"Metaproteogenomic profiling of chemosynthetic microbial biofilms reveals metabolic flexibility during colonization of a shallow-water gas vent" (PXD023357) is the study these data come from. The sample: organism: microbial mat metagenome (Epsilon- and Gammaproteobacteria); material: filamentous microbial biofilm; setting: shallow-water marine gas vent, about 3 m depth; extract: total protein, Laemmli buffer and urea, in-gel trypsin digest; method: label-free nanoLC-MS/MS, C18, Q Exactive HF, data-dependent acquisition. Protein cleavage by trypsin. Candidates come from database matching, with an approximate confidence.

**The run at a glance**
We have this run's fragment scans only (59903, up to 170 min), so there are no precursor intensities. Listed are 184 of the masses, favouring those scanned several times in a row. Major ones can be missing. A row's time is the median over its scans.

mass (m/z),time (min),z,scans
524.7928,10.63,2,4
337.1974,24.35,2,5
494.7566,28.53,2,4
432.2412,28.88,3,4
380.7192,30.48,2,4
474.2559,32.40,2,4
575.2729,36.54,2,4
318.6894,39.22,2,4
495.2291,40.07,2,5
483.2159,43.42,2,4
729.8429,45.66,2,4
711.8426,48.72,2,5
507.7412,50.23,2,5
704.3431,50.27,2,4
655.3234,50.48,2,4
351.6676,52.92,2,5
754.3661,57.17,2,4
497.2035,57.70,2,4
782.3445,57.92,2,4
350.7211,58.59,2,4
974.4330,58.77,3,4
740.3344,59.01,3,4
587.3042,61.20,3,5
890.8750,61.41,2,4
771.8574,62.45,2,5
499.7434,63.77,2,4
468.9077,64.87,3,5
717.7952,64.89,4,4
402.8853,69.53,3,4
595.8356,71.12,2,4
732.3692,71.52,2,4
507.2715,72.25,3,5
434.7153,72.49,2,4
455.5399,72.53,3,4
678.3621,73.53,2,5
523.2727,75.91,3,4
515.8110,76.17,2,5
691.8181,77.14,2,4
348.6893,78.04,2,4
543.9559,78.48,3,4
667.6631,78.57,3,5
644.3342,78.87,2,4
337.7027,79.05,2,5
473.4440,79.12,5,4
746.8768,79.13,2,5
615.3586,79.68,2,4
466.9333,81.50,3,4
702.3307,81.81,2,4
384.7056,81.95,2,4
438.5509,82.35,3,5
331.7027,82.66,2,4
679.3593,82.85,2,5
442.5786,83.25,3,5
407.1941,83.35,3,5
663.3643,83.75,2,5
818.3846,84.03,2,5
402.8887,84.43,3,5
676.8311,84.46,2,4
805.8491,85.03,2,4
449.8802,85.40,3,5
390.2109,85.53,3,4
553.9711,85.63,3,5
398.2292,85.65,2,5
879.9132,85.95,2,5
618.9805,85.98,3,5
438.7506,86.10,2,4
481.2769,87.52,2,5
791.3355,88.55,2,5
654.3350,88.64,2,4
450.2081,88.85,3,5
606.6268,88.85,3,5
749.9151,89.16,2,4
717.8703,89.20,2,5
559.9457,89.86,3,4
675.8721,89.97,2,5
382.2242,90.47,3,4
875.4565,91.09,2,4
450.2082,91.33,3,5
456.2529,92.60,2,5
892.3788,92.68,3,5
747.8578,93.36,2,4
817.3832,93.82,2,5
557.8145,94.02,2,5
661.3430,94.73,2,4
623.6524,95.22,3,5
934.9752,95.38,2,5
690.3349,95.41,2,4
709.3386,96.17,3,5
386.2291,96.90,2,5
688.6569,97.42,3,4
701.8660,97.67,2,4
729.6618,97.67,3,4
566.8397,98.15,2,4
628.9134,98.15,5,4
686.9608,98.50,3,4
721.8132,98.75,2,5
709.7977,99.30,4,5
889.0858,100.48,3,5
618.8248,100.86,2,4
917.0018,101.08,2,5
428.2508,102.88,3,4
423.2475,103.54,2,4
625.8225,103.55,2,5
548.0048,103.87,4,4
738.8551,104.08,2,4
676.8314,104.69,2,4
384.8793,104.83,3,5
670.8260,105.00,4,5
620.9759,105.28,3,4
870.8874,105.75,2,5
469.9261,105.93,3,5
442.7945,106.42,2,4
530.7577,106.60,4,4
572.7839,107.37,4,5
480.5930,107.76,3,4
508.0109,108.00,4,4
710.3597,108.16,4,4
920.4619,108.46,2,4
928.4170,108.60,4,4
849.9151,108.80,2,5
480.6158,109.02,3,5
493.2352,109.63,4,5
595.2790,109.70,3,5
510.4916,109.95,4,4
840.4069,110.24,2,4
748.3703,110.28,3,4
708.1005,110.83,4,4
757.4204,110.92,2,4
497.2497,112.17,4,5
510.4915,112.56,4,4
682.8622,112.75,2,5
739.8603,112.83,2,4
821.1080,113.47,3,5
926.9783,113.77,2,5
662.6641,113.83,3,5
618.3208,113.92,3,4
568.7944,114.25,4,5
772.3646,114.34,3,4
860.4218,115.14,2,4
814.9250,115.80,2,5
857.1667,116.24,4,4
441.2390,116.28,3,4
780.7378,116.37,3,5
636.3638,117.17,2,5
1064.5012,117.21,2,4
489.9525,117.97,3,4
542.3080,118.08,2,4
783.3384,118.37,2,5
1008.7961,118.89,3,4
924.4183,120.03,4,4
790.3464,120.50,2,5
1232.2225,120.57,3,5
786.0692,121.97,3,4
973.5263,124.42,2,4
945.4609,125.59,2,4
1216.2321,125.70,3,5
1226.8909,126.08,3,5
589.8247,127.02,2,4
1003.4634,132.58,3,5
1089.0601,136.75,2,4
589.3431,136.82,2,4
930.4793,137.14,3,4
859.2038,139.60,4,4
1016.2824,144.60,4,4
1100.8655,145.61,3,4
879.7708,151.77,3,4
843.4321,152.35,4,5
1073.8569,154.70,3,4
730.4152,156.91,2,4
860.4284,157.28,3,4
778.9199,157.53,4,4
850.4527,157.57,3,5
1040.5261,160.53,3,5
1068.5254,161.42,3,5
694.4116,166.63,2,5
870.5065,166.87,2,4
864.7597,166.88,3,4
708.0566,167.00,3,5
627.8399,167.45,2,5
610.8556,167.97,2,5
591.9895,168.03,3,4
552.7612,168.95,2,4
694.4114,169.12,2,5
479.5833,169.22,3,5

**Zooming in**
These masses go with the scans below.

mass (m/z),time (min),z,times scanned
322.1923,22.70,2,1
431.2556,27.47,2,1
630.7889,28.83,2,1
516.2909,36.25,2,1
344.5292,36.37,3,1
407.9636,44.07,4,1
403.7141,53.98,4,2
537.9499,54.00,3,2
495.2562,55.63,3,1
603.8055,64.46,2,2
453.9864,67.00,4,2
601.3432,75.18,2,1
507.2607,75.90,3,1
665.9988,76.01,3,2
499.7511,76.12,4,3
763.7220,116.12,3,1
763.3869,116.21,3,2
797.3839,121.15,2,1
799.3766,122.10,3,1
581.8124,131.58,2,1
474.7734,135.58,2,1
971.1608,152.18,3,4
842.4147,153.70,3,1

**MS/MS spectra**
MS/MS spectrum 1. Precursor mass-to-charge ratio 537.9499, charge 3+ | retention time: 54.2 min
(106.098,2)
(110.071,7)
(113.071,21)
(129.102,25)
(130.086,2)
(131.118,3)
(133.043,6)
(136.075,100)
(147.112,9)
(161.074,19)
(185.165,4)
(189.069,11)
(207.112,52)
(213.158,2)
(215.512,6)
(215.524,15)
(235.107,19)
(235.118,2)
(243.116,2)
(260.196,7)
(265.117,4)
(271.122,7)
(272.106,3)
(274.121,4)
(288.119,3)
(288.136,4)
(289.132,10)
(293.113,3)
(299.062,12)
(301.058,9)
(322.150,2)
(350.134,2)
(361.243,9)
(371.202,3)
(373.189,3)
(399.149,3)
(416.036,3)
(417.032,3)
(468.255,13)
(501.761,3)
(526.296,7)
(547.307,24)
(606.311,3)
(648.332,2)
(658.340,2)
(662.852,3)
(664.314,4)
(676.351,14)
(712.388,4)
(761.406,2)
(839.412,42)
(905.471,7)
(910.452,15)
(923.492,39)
Best match: GMVLC(cam)KPGSITPHSK
Match confidence: 99%
Next best: none in contention
Explained peaks:
110.071  immonium H
129.102  y(1)-H2O
130.086  y(1)-NH3
133.043  immonium C(cam)
147.112  y(1)
161.074  a(2)
189.069  b(2)
288.136  b(3)
322.150  int PHS
371.202  y(3)
373.189  int VLC(cam)
468.255  y(4)
526.296  y(10)++
606.311  y(11)++
662.852  y(12)++
712.388  y(13)++
923.492  y(9)

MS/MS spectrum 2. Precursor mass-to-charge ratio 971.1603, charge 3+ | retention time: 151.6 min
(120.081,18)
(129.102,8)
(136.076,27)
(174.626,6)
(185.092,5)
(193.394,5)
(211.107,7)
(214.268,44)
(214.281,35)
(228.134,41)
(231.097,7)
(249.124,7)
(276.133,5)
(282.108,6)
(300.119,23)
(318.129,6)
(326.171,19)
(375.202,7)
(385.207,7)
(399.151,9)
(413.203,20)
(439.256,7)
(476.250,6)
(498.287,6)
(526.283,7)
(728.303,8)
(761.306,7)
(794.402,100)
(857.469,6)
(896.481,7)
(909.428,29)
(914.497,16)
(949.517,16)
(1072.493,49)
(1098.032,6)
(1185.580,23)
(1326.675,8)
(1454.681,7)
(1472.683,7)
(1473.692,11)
Best match: VQFTPDLLPSDIIGTEIYDPSTNTFK
Match confidence: 90%
Next best: none in contention
Explained peaks:
120.081  immonium F
129.102  y(1)-H2O
136.076  immonium Y
185.092  int PS
211.107  b(2)-NH3
228.134  b(2)
231.097  int TE
249.124  int FT
276.133  int QF
282.108  int PSD-H2O
300.119  int PSD
326.171  int PDL
375.202  b(3)
413.203  int LPSD
439.256  int PDLL
476.250  b(4)
526.283  int PSDII
794.402  y(7)
896.481  b(8)-H2O
909.428  y(8)
914.497  b(8)
1072.493  y(9)
1185.580  y(10)
1454.681  y(13)-H2O
1472.683  y(13)
1473.692  y(13) isotope

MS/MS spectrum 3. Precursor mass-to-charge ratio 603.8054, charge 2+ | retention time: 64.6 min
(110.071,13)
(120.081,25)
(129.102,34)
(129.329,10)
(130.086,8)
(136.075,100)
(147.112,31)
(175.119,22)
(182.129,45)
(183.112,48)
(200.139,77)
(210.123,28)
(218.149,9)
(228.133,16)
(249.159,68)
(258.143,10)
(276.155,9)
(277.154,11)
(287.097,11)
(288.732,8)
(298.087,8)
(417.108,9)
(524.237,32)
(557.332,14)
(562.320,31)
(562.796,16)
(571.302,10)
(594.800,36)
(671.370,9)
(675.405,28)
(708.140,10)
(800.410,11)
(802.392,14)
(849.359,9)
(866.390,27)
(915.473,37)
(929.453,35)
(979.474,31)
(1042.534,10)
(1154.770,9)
Best match: YLEENPLEAK picked at isotope +1
Match confidence: 50%
Next best: YLEENPIEAK picked at isotope +1 50%
Mass alone cannot separate the I and L versions.
Explained peaks (top candidate):
129.102  y(1)-H2O
130.086  y(1)-NH3
136.075  immonium Y
147.112  y(1)
200.139  y(2)-H2O
218.149  y(2)
249.159  a(2)
277.154  b(2)
557.332  y(5)
671.370  y(6)
800.410  y(7)
929.453  y(8)
1042.534  y(9)

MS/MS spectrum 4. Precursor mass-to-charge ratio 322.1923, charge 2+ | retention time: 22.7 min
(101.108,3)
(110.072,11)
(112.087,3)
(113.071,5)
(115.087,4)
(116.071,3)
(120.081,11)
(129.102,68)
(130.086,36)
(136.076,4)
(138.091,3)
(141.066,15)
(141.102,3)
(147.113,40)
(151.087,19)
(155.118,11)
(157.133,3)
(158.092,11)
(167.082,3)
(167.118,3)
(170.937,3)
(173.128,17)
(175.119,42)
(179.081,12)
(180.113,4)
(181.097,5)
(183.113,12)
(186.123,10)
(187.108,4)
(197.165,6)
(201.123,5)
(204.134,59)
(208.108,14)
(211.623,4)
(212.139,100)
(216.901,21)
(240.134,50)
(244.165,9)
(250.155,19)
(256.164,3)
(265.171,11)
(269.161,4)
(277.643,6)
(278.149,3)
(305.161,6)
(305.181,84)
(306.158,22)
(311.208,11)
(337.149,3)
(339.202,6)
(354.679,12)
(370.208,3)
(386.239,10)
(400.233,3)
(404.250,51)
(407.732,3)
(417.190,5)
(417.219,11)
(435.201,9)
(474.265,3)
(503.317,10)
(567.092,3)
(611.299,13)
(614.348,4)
Best match: no peptide assigned

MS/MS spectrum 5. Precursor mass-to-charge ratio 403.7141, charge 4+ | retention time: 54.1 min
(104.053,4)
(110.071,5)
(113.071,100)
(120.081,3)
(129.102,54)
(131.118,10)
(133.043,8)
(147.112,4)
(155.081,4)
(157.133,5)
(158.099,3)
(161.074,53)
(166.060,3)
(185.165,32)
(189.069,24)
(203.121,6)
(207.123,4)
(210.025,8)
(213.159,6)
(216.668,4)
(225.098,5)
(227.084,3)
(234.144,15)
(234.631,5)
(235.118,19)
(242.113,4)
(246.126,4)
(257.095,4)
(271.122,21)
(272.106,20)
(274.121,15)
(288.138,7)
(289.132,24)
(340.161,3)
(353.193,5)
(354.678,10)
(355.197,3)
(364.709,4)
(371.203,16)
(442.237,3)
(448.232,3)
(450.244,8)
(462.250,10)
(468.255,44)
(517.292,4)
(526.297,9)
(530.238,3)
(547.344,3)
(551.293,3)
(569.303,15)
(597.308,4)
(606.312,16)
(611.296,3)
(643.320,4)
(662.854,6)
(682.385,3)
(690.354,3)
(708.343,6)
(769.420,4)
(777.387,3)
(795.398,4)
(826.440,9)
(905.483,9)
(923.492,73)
Same neutral mass as scan 1, at another charge and at about the same time. The peaks in common include scan 1's b(3), y(1), y(3), y(4), y(9), y(10)++, y(11)++ and y(12)++.
Best match: GMVLC(cam)KPGSITPHSK
Match confidence: 99%
Next best: none in contention
Explained peaks:
104.053  immonium M
110.071  immonium H
129.102  y(1)-H2O
133.043  immonium C(cam)
147.112  y(1)
155.081  int PG
161.074  a(2)
185.165  int VL-CO
189.069  b(2)
207.123  int PH-CO
213.159  int VL
225.098  int HS
234.144  y(2)
234.631  y(4)++
235.118  int PH
242.113  int PGS
246.126  int LC(cam)-CO
274.121  int LC(cam)
288.138  b(3)
289.132  int C(cam)K
353.193  y(3)-H2O
355.197  int PGSI
371.203  y(3)
442.237  y(12)+++
450.244  y(4)-H2O
462.250  y(9)++
468.255  y(4)
517.292  y(10)-H2O++
526.297  y(10)++
551.293  y(5)-H2O
569.303  y(5)
597.308  y(11)-H2O++
606.312  y(11)++
662.854  y(12)++
682.385  y(6)
769.420  y(7)
826.440  y(8)
905.483  y(9)-H2O
923.492  y(9)

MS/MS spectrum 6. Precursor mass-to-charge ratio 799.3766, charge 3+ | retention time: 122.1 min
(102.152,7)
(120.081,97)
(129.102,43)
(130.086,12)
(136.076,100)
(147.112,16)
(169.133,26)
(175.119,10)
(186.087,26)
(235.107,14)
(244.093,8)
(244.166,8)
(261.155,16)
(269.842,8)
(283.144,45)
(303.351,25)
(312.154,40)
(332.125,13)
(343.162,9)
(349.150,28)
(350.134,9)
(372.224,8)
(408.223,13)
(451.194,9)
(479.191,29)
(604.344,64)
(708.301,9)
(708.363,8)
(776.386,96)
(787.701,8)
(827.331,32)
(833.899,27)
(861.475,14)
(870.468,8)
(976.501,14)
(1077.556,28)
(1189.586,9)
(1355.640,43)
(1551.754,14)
Best match: QGYFYADPVDYTDEKPVFNK
Match confidence: 99%
Next best: none in contention
Explained peaks:
120.081  immonium F
129.102  y(1)-H2O
130.086  y(1)-NH3
136.076  immonium Y
147.112  y(1)
186.087  b(2)
235.107  int YA
261.155  y(2)
312.154  int DPV
332.125  b(3)-NH3
349.150  b(3)
350.134  int YAD
408.223  y(3)
479.191  b(4)-NH3
604.344  y(5)
776.386  y(13)++
827.331  b(7)-H2O
833.899  y(14)++
861.475  y(7)
976.501  y(8)
1077.556  y(9)
1355.640  y(11)
1551.754  y(13)

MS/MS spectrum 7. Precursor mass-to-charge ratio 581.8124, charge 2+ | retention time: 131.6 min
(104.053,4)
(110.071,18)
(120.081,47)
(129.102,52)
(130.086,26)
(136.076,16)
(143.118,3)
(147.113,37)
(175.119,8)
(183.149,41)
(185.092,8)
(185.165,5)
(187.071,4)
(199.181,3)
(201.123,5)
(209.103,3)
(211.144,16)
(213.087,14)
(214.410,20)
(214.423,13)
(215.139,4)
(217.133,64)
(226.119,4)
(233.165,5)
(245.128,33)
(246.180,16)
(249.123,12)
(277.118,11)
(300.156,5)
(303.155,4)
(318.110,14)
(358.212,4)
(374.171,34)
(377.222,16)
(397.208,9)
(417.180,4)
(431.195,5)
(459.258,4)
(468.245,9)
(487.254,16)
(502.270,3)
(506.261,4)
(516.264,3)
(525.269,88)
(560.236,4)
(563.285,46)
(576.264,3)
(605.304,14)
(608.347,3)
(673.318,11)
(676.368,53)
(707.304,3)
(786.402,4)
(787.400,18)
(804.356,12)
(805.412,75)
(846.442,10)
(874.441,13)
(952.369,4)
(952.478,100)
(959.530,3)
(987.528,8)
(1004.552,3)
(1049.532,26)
Best match: LPFEIGEMVK
Match confidence: 99%
Next best: none in contention
Explained peaks:
104.053  immonium M
120.081  immonium F
129.102  y(1)-H2O
130.086  y(1)-NH3
147.113  y(1)
183.149  a(2)
187.071  int GE
211.144  b(2)
217.133  int PF-CO
245.128  int PF
246.180  y(2)
249.123  int FE-CO
277.118  int FE
300.156  int EIG
318.110  int GEM
358.212  b(3)
374.171  int PFE
377.222  y(3)
417.180  int GEMV
431.195  int IGEM
459.258  a(4)
487.254  b(4)
506.261  y(4)
516.264  y(9)-H2O++
525.269  y(9)++
563.285  y(5)
673.318  int PFEIGE
676.368  y(6)
786.402  b(7)
787.400  y(7)-H2O
805.412  y(7)
952.478  y(8)
1049.532  y(9)

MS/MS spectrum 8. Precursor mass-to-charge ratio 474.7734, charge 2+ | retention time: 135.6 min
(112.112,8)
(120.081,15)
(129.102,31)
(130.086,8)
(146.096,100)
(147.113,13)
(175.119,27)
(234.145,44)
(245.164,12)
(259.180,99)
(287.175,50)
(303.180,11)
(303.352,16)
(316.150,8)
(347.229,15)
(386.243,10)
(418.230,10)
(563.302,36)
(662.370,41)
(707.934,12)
Best match: no confident match

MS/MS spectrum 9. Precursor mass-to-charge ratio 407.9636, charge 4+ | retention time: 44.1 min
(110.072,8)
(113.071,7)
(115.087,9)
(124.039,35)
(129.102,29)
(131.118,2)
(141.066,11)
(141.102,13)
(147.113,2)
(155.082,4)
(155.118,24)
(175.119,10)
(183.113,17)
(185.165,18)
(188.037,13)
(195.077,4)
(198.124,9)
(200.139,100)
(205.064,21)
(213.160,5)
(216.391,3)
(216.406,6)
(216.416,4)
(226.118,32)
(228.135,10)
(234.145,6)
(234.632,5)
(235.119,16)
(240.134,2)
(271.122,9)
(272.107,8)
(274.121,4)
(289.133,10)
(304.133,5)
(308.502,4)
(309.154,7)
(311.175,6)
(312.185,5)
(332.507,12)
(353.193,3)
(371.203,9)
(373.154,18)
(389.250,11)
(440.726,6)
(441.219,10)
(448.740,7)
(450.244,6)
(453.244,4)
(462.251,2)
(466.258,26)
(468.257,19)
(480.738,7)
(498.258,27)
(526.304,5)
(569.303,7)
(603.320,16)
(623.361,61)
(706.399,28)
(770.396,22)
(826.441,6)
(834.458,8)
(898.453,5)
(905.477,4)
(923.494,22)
Best match: GM(ox)VLC(cam)KPGSITPHSK picked at isotope +1
Match confidence: 99%
Next best: none in contention
Explained peaks:
110.072  immonium H
129.102  y(1)-H2O
141.066  b(2)-CH4SO
147.113  y(1)
205.064  b(2)
226.118  y(4)-NH3++
228.135  y(6)+++
234.145  y(2)
234.632  y(4)++
240.134  b(3)-CH4SO
304.133  b(3)
308.502  y(9)+++
353.193  y(3)-H2O
371.203  y(3)
450.244  y(4)-H2O
453.244  y(9)-H2O++
462.251  y(9)++
468.257  y(4)
569.303  y(5)
826.441  y(8)
905.477  y(9)-H2O
923.494  y(9)

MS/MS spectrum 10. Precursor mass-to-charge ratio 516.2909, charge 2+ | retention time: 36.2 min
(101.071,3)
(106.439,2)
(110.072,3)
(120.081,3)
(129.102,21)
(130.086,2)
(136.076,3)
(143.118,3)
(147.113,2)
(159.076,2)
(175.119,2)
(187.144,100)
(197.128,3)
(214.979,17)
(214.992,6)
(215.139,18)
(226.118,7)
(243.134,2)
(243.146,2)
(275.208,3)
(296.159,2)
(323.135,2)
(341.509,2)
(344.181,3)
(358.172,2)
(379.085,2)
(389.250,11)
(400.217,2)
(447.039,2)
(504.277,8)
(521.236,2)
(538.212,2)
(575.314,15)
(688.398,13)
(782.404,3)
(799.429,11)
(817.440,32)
Best match: TIELADNKK
Match confidence: 99%
Next best: none in contention
Explained peaks:
129.102  y(1)-H2O
130.086  y(1)-NH3
147.113  y(1)
187.144  a(2)
197.128  b(2)-H2O
215.139  b(2)
243.134  int IE
243.146  int NK
275.208  y(2)
344.181  b(3)
358.172  int DNK
389.250  y(3)
400.217  y(7)-H2O++
504.277  y(4)
575.314  y(5)
688.398  y(6)
799.429  y(7)-H2O
817.440  y(7)

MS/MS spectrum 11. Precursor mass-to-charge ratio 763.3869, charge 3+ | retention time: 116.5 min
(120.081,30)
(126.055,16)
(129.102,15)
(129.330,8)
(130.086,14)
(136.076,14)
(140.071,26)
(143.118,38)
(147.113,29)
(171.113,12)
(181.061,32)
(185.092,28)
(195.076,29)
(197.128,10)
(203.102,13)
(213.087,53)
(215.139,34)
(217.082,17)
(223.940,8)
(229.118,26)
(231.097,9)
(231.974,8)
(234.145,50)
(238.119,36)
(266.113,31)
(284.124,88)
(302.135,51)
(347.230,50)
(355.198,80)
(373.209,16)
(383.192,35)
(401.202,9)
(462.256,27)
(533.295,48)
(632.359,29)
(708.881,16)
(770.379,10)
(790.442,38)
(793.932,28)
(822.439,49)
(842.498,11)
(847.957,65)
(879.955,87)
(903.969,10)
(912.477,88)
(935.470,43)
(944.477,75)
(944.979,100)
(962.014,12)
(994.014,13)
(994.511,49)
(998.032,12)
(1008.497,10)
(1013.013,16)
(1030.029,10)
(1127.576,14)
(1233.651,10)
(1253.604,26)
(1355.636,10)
Best match: ETAVEN(deam)GGIGRVDM(ox)PLVADLSK
Match confidence: 98%
Next best: none in contention
Explained peaks:
129.102  y(1)-H2O
130.086  y(1)-NH3
143.118  int AV-CO
147.113  y(1)
171.113  int AV
203.102  a(2)
213.087  b(2)-H2O
229.118  int VE
231.097  b(2)
234.145  y(2)
284.124  b(3)-H2O
302.135  b(3)
347.230  y(3)
373.209  a(4)
383.192  b(4)-H2O
401.202  b(4)
462.256  y(4)
533.295  y(5)
632.359  y(6)
708.881  y(13)++
790.442  y(16)-CH4SO++
793.932  y(15)++
822.439  y(16)++
842.498  y(8)
847.957  y(17)-CH4SO++
879.955  y(17)++
912.477  y(18)-CH4SO++
935.470  y(18)-H2O++
944.477  y(18)++
944.979  y(18)++ isotope
962.014  y(19)-CH4SO++
994.014  y(19)++

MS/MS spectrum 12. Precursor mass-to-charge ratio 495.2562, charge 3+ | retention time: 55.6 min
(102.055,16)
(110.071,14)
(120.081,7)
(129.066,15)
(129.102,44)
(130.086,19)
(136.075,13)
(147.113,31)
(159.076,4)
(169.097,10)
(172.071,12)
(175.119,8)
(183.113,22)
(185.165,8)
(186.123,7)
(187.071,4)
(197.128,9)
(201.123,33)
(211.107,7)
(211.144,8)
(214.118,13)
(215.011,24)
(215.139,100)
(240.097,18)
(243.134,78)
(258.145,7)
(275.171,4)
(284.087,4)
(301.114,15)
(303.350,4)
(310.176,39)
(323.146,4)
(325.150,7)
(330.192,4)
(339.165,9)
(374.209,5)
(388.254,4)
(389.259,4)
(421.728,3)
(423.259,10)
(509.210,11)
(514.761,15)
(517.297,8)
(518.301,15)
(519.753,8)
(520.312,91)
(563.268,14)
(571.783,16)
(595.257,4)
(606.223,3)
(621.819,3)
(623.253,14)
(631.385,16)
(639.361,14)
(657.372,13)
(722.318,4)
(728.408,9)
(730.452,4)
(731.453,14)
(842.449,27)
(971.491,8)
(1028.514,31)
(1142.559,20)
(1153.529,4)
Best match: unassigned

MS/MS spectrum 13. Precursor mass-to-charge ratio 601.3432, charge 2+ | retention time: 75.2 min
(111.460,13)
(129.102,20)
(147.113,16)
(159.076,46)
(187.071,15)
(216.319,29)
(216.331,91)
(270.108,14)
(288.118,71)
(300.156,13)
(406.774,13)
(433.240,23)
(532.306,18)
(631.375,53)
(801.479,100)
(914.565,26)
Best match: TGEIGIVVTGQK
Match confidence: 99%
Next best: none in contention
Explained peaks:
129.102  y(1)-H2O
147.113  y(1)
159.076  b(2)
187.071  int GE
270.108  b(3)-H2O
288.118  b(3)
300.156  int GEI
433.240  y(4)
532.306  y(5)
631.375  y(6)
801.479  y(8)
914.565  y(9)

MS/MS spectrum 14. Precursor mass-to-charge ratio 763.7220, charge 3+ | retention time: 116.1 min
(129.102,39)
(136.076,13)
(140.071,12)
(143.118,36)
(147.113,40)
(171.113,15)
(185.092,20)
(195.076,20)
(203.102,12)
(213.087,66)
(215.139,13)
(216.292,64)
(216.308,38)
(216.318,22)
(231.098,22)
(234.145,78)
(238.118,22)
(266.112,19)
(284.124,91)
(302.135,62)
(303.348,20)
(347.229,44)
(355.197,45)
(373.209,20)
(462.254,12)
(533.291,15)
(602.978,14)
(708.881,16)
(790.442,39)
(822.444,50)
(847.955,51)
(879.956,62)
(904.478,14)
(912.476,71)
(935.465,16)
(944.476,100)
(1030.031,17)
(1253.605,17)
Best match: ETAVEN(deam)GGIGRVDM(ox)PLVADLSK picked at isotope +1
Match confidence: 90%
Next best: none in contention
Explained peaks:
129.102  y(1)-H2O
143.118  int AV-CO
147.113  y(1)
171.113  int AV
203.102  a(2)
213.087  b(2)-H2O
231.098  b(2)
234.145  y(2)
284.124  b(3)-H2O
302.135  b(3)
347.229  y(3)
462.254  y(4)
533.291  y(5)
708.881  y(13)++
790.442  y(16)-CH4SO++
822.444  y(16)++
847.955  y(17)-CH4SO++
879.956  y(17)++
912.476  y(18)-CH4SO++
935.465  y(18)-H2O++
944.476  y(18)++

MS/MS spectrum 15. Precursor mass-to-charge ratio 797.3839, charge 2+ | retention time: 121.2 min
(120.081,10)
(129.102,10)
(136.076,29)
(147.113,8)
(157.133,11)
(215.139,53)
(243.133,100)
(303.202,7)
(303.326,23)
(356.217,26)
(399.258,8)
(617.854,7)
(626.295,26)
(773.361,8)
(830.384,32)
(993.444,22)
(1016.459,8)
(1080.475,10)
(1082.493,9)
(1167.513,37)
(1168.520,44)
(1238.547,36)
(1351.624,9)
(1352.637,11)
Best match: IELASSYGFC(cam)YGVK
Match confidence: 99%
Next best: none in contention
Explained peaks:
120.081  immonium F
129.102  y(1)-H2O
136.076  immonium Y
147.113  y(1)
215.139  a(2)
243.133  b(2)
303.202  y(3)
356.217  b(3)
626.295  y(5)
773.361  y(6)
830.384  y(7)
993.444  y(8)
1080.475  y(9)
1167.513  y(10)
1168.520  y(10) isotope
1238.547  y(11)
1351.624  y(12)
1352.637  y(12) isotope

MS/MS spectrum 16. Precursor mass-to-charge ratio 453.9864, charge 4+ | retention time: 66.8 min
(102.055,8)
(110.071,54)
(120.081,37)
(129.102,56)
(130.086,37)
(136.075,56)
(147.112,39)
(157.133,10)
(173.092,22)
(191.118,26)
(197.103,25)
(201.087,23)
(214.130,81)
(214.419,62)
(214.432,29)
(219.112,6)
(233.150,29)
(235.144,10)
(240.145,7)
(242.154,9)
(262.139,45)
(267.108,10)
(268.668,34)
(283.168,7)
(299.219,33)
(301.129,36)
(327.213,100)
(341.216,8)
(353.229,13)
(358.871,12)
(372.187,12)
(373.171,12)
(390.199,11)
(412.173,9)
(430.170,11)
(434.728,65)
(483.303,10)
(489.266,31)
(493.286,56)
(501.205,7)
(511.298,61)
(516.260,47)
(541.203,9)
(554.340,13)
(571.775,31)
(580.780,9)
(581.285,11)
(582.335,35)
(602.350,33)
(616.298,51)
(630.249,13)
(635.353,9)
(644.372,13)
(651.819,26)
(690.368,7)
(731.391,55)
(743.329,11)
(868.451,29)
Best match: GRLPSAAEYHEIVQDK
Match confidence: 99%
Next best: none in contention
Explained peaks:
102.055  immonium E
110.071  immonium H
129.102  y(1)-H2O
130.086  y(1)-NH3
136.075  immonium Y
147.112  y(1)
173.092  int AE-CO
197.103  b(2)-NH3
201.087  int AE
214.130  b(2)
262.139  y(2)
267.108  int HE
299.219  a(3)
301.129  int YH
327.213  b(3)
341.216  int IVQ
372.187  y(3)-H2O
373.171  y(3)-NH3
390.199  y(3)
430.170  int EYH
434.728  y(7)++
483.303  a(5)
489.266  y(4)
493.286  b(5)-H2O
501.205  int AEYH
511.298  b(5)
516.260  y(8)++
554.340  a(6)
571.775  y(9)-H2O++
580.780  y(9)++
581.285  y(9)++ isotope
582.335  b(6)
602.350  y(5)
616.298  y(10)++
651.819  y(11)++
731.391  y(6)
868.451  y(7)

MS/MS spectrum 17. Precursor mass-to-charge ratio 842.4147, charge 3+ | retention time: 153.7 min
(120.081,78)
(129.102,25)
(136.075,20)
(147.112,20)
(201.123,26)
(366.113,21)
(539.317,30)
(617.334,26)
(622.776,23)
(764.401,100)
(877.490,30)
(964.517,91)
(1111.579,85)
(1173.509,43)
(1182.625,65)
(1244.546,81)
Best match: TPGALVSMDN(deam)GEAVAFSIFNLQSR
Match confidence: 90%
Next best: none in contention
Explained peaks:
120.081  immonium F
201.123  int SI
539.317  b(6)
617.334  y(5)
764.401  y(6)
877.490  y(7)
964.517  y(8)
1111.579  y(9)
1173.509  b(12)
1182.625  y(10)
1244.546  b(13)

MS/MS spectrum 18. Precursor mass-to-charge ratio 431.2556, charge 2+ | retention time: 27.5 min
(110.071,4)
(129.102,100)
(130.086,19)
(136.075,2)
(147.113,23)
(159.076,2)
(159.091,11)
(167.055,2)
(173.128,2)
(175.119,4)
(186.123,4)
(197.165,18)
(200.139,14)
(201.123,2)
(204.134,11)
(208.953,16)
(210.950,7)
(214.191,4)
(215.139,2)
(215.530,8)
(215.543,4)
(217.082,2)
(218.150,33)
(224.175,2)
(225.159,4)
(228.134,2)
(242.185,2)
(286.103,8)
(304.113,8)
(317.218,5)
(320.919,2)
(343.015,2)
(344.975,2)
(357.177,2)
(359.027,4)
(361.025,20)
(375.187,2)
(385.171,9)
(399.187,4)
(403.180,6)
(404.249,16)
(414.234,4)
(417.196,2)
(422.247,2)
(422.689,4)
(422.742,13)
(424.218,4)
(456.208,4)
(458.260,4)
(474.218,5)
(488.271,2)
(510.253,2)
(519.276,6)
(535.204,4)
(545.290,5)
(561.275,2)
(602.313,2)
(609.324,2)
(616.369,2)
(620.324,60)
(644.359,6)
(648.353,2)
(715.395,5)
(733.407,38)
Best match: KITDSVAK
Match confidence: 99%
Next best: none in contention
Explained peaks:
129.102  y(1)-H2O
130.086  y(1)-NH3
147.113  y(1)
200.139  y(2)-H2O
201.123  y(2)-NH3
214.191  a(2)
215.139  int IT
217.082  int TD
218.150  y(2)
224.175  b(2)-H2O
225.159  b(2)-NH3
242.185  b(2)
286.103  int TDS-H2O
304.113  int TDS
317.218  y(3)
403.180  int TDSV
404.249  y(4)
417.196  int ITDS
422.247  precursor-H2O++
422.742  precursor-NH3++
458.260  b(4)
519.276  y(5)
545.290  b(5)
602.313  y(6)-H2O
616.369  a(6)
620.324  y(6)
644.359  b(6)
715.395  b(7)
733.407  y(7)

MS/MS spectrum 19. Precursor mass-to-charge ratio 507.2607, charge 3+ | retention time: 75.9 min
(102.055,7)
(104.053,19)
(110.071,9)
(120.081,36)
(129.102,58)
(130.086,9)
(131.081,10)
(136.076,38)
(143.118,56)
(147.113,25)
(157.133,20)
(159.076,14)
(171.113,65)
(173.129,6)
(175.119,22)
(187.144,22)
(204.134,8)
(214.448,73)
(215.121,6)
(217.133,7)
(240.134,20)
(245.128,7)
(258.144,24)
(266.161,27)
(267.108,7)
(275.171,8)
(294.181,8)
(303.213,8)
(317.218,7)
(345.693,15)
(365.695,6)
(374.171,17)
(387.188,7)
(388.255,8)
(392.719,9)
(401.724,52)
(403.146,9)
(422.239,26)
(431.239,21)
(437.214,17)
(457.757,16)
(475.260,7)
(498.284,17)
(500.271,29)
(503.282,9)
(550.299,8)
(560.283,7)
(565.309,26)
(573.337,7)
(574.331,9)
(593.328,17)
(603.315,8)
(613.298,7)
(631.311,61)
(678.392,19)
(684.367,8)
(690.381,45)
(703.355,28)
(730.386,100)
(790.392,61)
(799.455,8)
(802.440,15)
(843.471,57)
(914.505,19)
Best match: KEELMVSAEDLQK
Match confidence: 99%
Next best: none in contention
Explained peaks:
102.055  immonium E
104.053  immonium M
129.102  y(1)-H2O
130.086  y(1)-NH3
147.113  y(1)
240.134  b(2)-H2O
258.144  b(2)
275.171  y(2)
365.695  b(6)++
374.171  int ELM
387.188  b(3)
388.255  y(3)
403.146  int SAED
500.271  b(4)
503.282  y(4)
603.315  a(5)
613.298  b(5)-H2O
631.311  b(5)
703.355  y(6)
730.386  b(6)
790.392  y(7)

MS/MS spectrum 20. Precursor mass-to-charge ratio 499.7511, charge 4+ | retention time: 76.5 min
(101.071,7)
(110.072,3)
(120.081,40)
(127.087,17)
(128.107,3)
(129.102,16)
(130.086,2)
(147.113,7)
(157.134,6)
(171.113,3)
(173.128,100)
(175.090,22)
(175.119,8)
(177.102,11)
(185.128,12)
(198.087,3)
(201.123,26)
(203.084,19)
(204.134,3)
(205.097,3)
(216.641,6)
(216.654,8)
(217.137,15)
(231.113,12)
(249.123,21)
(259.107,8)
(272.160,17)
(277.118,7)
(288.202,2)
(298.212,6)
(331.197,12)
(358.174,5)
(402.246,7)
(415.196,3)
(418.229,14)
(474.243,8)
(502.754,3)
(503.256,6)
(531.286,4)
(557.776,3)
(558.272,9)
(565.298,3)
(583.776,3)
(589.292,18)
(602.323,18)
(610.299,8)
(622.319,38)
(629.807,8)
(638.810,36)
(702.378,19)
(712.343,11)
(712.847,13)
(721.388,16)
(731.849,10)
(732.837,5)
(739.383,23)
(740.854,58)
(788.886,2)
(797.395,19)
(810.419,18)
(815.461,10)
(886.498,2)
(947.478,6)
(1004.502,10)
Best match: TVAMIGFGSQGHAHAENLR
Match confidence: 99%
Next best: none in contention
Explained peaks:
101.071  immonium Q
110.072  immonium H
120.081  immonium F
171.113  int VA
173.128  a(2)
175.090  int AM-CO
175.119  y(1)
177.102  int GF-CO
201.123  b(2)
203.084  int AM
205.097  int GF
272.160  b(3)
288.202  y(2)
402.246  y(3)
474.243  y(8)++
502.754  y(9)++
531.286  y(4)
557.776  y(10)-H2O++
558.272  y(10)-NH3++
602.323  y(5)
610.299  y(11)++
629.807  y(12)-H2O++
638.810  y(12)++
712.343  y(13)++
712.847  y(13)++ isotope
731.849  y(14)-H2O++
739.383  y(6)
740.854  y(14)++
788.886  y(15)-NH3++
797.395  y(15)++
810.419  y(7)
947.478  y(8)
1004.502  y(9)
Looks chimeric with: EFVGFSPSK [z=2] - y(1) 147.113, b(2) 277.118, y(3) 331.197, y(4) 418.229, y(5) 565.298, y(6) 622.319, y(7) 721.388

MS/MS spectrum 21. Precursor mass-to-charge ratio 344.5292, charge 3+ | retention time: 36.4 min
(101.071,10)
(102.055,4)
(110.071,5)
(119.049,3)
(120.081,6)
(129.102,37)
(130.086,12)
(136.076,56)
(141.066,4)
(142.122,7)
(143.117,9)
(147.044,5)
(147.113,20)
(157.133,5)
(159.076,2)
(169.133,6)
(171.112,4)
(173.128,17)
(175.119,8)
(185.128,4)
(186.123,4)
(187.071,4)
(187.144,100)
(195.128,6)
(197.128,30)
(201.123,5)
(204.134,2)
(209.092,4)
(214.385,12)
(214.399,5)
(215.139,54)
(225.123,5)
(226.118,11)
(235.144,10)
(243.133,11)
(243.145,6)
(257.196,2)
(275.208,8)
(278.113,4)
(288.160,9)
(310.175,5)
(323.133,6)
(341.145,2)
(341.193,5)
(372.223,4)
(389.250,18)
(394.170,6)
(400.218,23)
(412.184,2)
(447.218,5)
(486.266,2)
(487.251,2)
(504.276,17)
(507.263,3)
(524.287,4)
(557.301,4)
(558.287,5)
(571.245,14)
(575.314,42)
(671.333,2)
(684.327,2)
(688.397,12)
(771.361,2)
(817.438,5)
Same neutral mass as scan 10, in a different charge state and at about the same time. Shared peaks include that scan's b(2), y(1), y(2), y(3), y(4), y(5), y(6) and y(7).
Best match: TIELADNKK
Match confidence: 99%
Next best: none in contention
Explained peaks:
102.055  immonium E
129.102  y(1)-H2O
130.086  y(1)-NH3
147.113  y(1)
157.133  int LA-CO
159.076  int AD-CO
185.128  int LA
187.071  int AD
187.144  a(2)
195.128  y(3)++
197.128  b(2)-H2O
215.139  b(2)
225.123  int IE-H2O
243.133  int IE
243.145  int NK
257.196  y(2)-H2O
275.208  y(2)
288.160  y(5)++
372.223  y(3)-NH3
389.250  y(3)
400.218  y(7)-H2O++
486.266  y(4)-H2O
487.251  y(4)-NH3
504.276  y(4)
557.301  y(5)-H2O
558.287  y(5)-NH3
575.314  y(5)
688.397  y(6)
817.438  y(7)

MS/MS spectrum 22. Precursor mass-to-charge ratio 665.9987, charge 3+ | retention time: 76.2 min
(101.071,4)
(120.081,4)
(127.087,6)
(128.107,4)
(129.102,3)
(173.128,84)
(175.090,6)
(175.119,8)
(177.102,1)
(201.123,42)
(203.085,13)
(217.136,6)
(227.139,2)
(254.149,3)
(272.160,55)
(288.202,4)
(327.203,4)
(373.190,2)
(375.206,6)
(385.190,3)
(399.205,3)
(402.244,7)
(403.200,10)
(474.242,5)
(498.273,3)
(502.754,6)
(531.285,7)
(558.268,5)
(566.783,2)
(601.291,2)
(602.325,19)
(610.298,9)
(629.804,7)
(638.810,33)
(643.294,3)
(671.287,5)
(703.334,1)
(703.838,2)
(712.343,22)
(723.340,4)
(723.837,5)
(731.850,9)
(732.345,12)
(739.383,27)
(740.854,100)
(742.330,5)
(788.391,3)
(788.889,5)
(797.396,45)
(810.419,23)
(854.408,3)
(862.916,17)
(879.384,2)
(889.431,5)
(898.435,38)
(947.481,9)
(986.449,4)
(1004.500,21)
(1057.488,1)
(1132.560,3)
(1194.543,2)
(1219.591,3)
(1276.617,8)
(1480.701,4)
Same neutral mass as scan 20, at another charge and at about the same time. The peaks in common include that scan's y(8)++, y(9), y(9)++, y(11)++, y(12)++, y(13)++, y(14)++ and y(15)++.
Best match: TVAMIGFGSQGHAHAENLR
Match confidence: 99%
Next best: none in contention
Explained peaks:
101.071  immonium Q
120.081  immonium F
173.128  a(2)
175.090  int AM-CO
175.119  y(1)
201.123  b(2)
203.085  int AM
254.149  b(3)-H2O
272.160  b(3)
288.202  y(2)
373.190  int AMIG
375.206  a(4)
385.190  b(4)-H2O
402.244  y(3)
403.200  b(4)
474.242  y(8)++
498.273  b(5)-H2O
502.754  y(9)++
531.285  y(4)
558.268  y(10)-NH3++
566.783  y(10)++
601.291  y(11)-H2O++
602.325  y(5)
610.298  y(11)++
629.804  y(12)-H2O++
638.810  y(12)++
703.334  y(13)-H2O++
703.838  y(13)-H2O++ isotope
712.343  y(13)++
731.850  y(14)-H2O++
732.345  y(14)-NH3++
739.383  y(6)
740.854  y(14)++
788.391  y(15)-H2O++
788.889  y(15)-NH3++
797.396  y(15)++
810.419  y(7)
854.408  y(16)-NH3++
862.916  y(16)++
889.431  y(17)-H2O++
898.435  y(17)++
947.481  y(8)
1004.500  y(9)
1132.560  y(10)
1219.591  y(11)
1276.617  y(12)
1480.701  y(14)

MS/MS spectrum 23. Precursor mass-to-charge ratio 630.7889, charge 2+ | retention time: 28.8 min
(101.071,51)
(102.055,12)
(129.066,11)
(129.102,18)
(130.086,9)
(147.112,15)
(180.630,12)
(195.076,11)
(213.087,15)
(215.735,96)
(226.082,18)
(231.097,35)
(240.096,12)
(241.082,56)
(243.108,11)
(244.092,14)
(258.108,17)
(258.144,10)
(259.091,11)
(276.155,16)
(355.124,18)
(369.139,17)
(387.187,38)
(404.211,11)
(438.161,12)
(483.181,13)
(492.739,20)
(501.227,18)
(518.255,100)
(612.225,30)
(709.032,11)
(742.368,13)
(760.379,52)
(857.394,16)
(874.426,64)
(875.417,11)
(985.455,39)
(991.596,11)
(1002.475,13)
Best match: EEQNELNQEK
Match confidence: 99%
Next best: none in contention
Explained peaks:
101.071  immonium Q
102.055  a(1)
129.102  y(1)-H2O
130.086  y(1)-NH3
147.112  y(1)
226.082  int NE-H2O
231.097  a(2)
240.096  int EQ-H2O
241.082  b(2)-H2O
243.108  int QN
244.092  int NE
258.108  int EQ
258.144  y(2)-H2O
259.091  b(2)
276.155  y(2)
369.139  b(3)-H2O
387.187  y(3)-NH3
404.211  y(3)
483.181  b(4)-H2O
492.739  y(8)-H2O++
501.227  y(4)-NH3
518.255  y(4)
612.225  b(5)-H2O
742.368  y(6)-H2O
760.379  y(6)
857.394  y(7)-NH3
874.426  y(7)
985.455  y(8)-NH3
1002.475  y(8)

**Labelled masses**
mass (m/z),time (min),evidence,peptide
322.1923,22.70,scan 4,unassigned
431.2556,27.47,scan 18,KITDSVAK
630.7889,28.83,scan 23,EEQNELNQEK
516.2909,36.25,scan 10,TIELADNKK
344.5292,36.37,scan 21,TIELADNKK
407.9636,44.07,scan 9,GM(ox)VLC(cam)KPGSITPHSK picked at isotope +1
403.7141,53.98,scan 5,GMVLC(cam)KPGSITPHSK
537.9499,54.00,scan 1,GMVLC(cam)KPGSITPHSK
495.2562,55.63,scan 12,unassigned
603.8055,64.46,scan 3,YLEENPLEAK picked at isotope +1 (I or L uncertain)
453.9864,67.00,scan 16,GRLPSAAEYHEIVQDK
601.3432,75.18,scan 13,TGEIGIVVTGQK
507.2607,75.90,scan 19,KEELMVSAEDLQK
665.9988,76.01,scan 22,TVAMIGFGSQGHAHAENLR
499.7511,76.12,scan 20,TVAMIGFGSQGHAHAENLR
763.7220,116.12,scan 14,ETAVEN(deam)GGIGRVDM(ox)PLVADLSK picked at isotope +1
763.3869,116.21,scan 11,ETAVEN(deam)GGIGRVDM(ox)PLVADLSK
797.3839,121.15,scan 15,IELASSYGFC(cam)YGVK
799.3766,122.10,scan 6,QGYFYADPVDYTDEKPVFNK
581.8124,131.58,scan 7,LPFEIGEMVK
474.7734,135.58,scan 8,unassigned
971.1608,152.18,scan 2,VQFTPDLLPSDIIGTEIYDPSTNTFK
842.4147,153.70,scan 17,TPGALVSMDN(deam)GEAVAFSIFNLQSR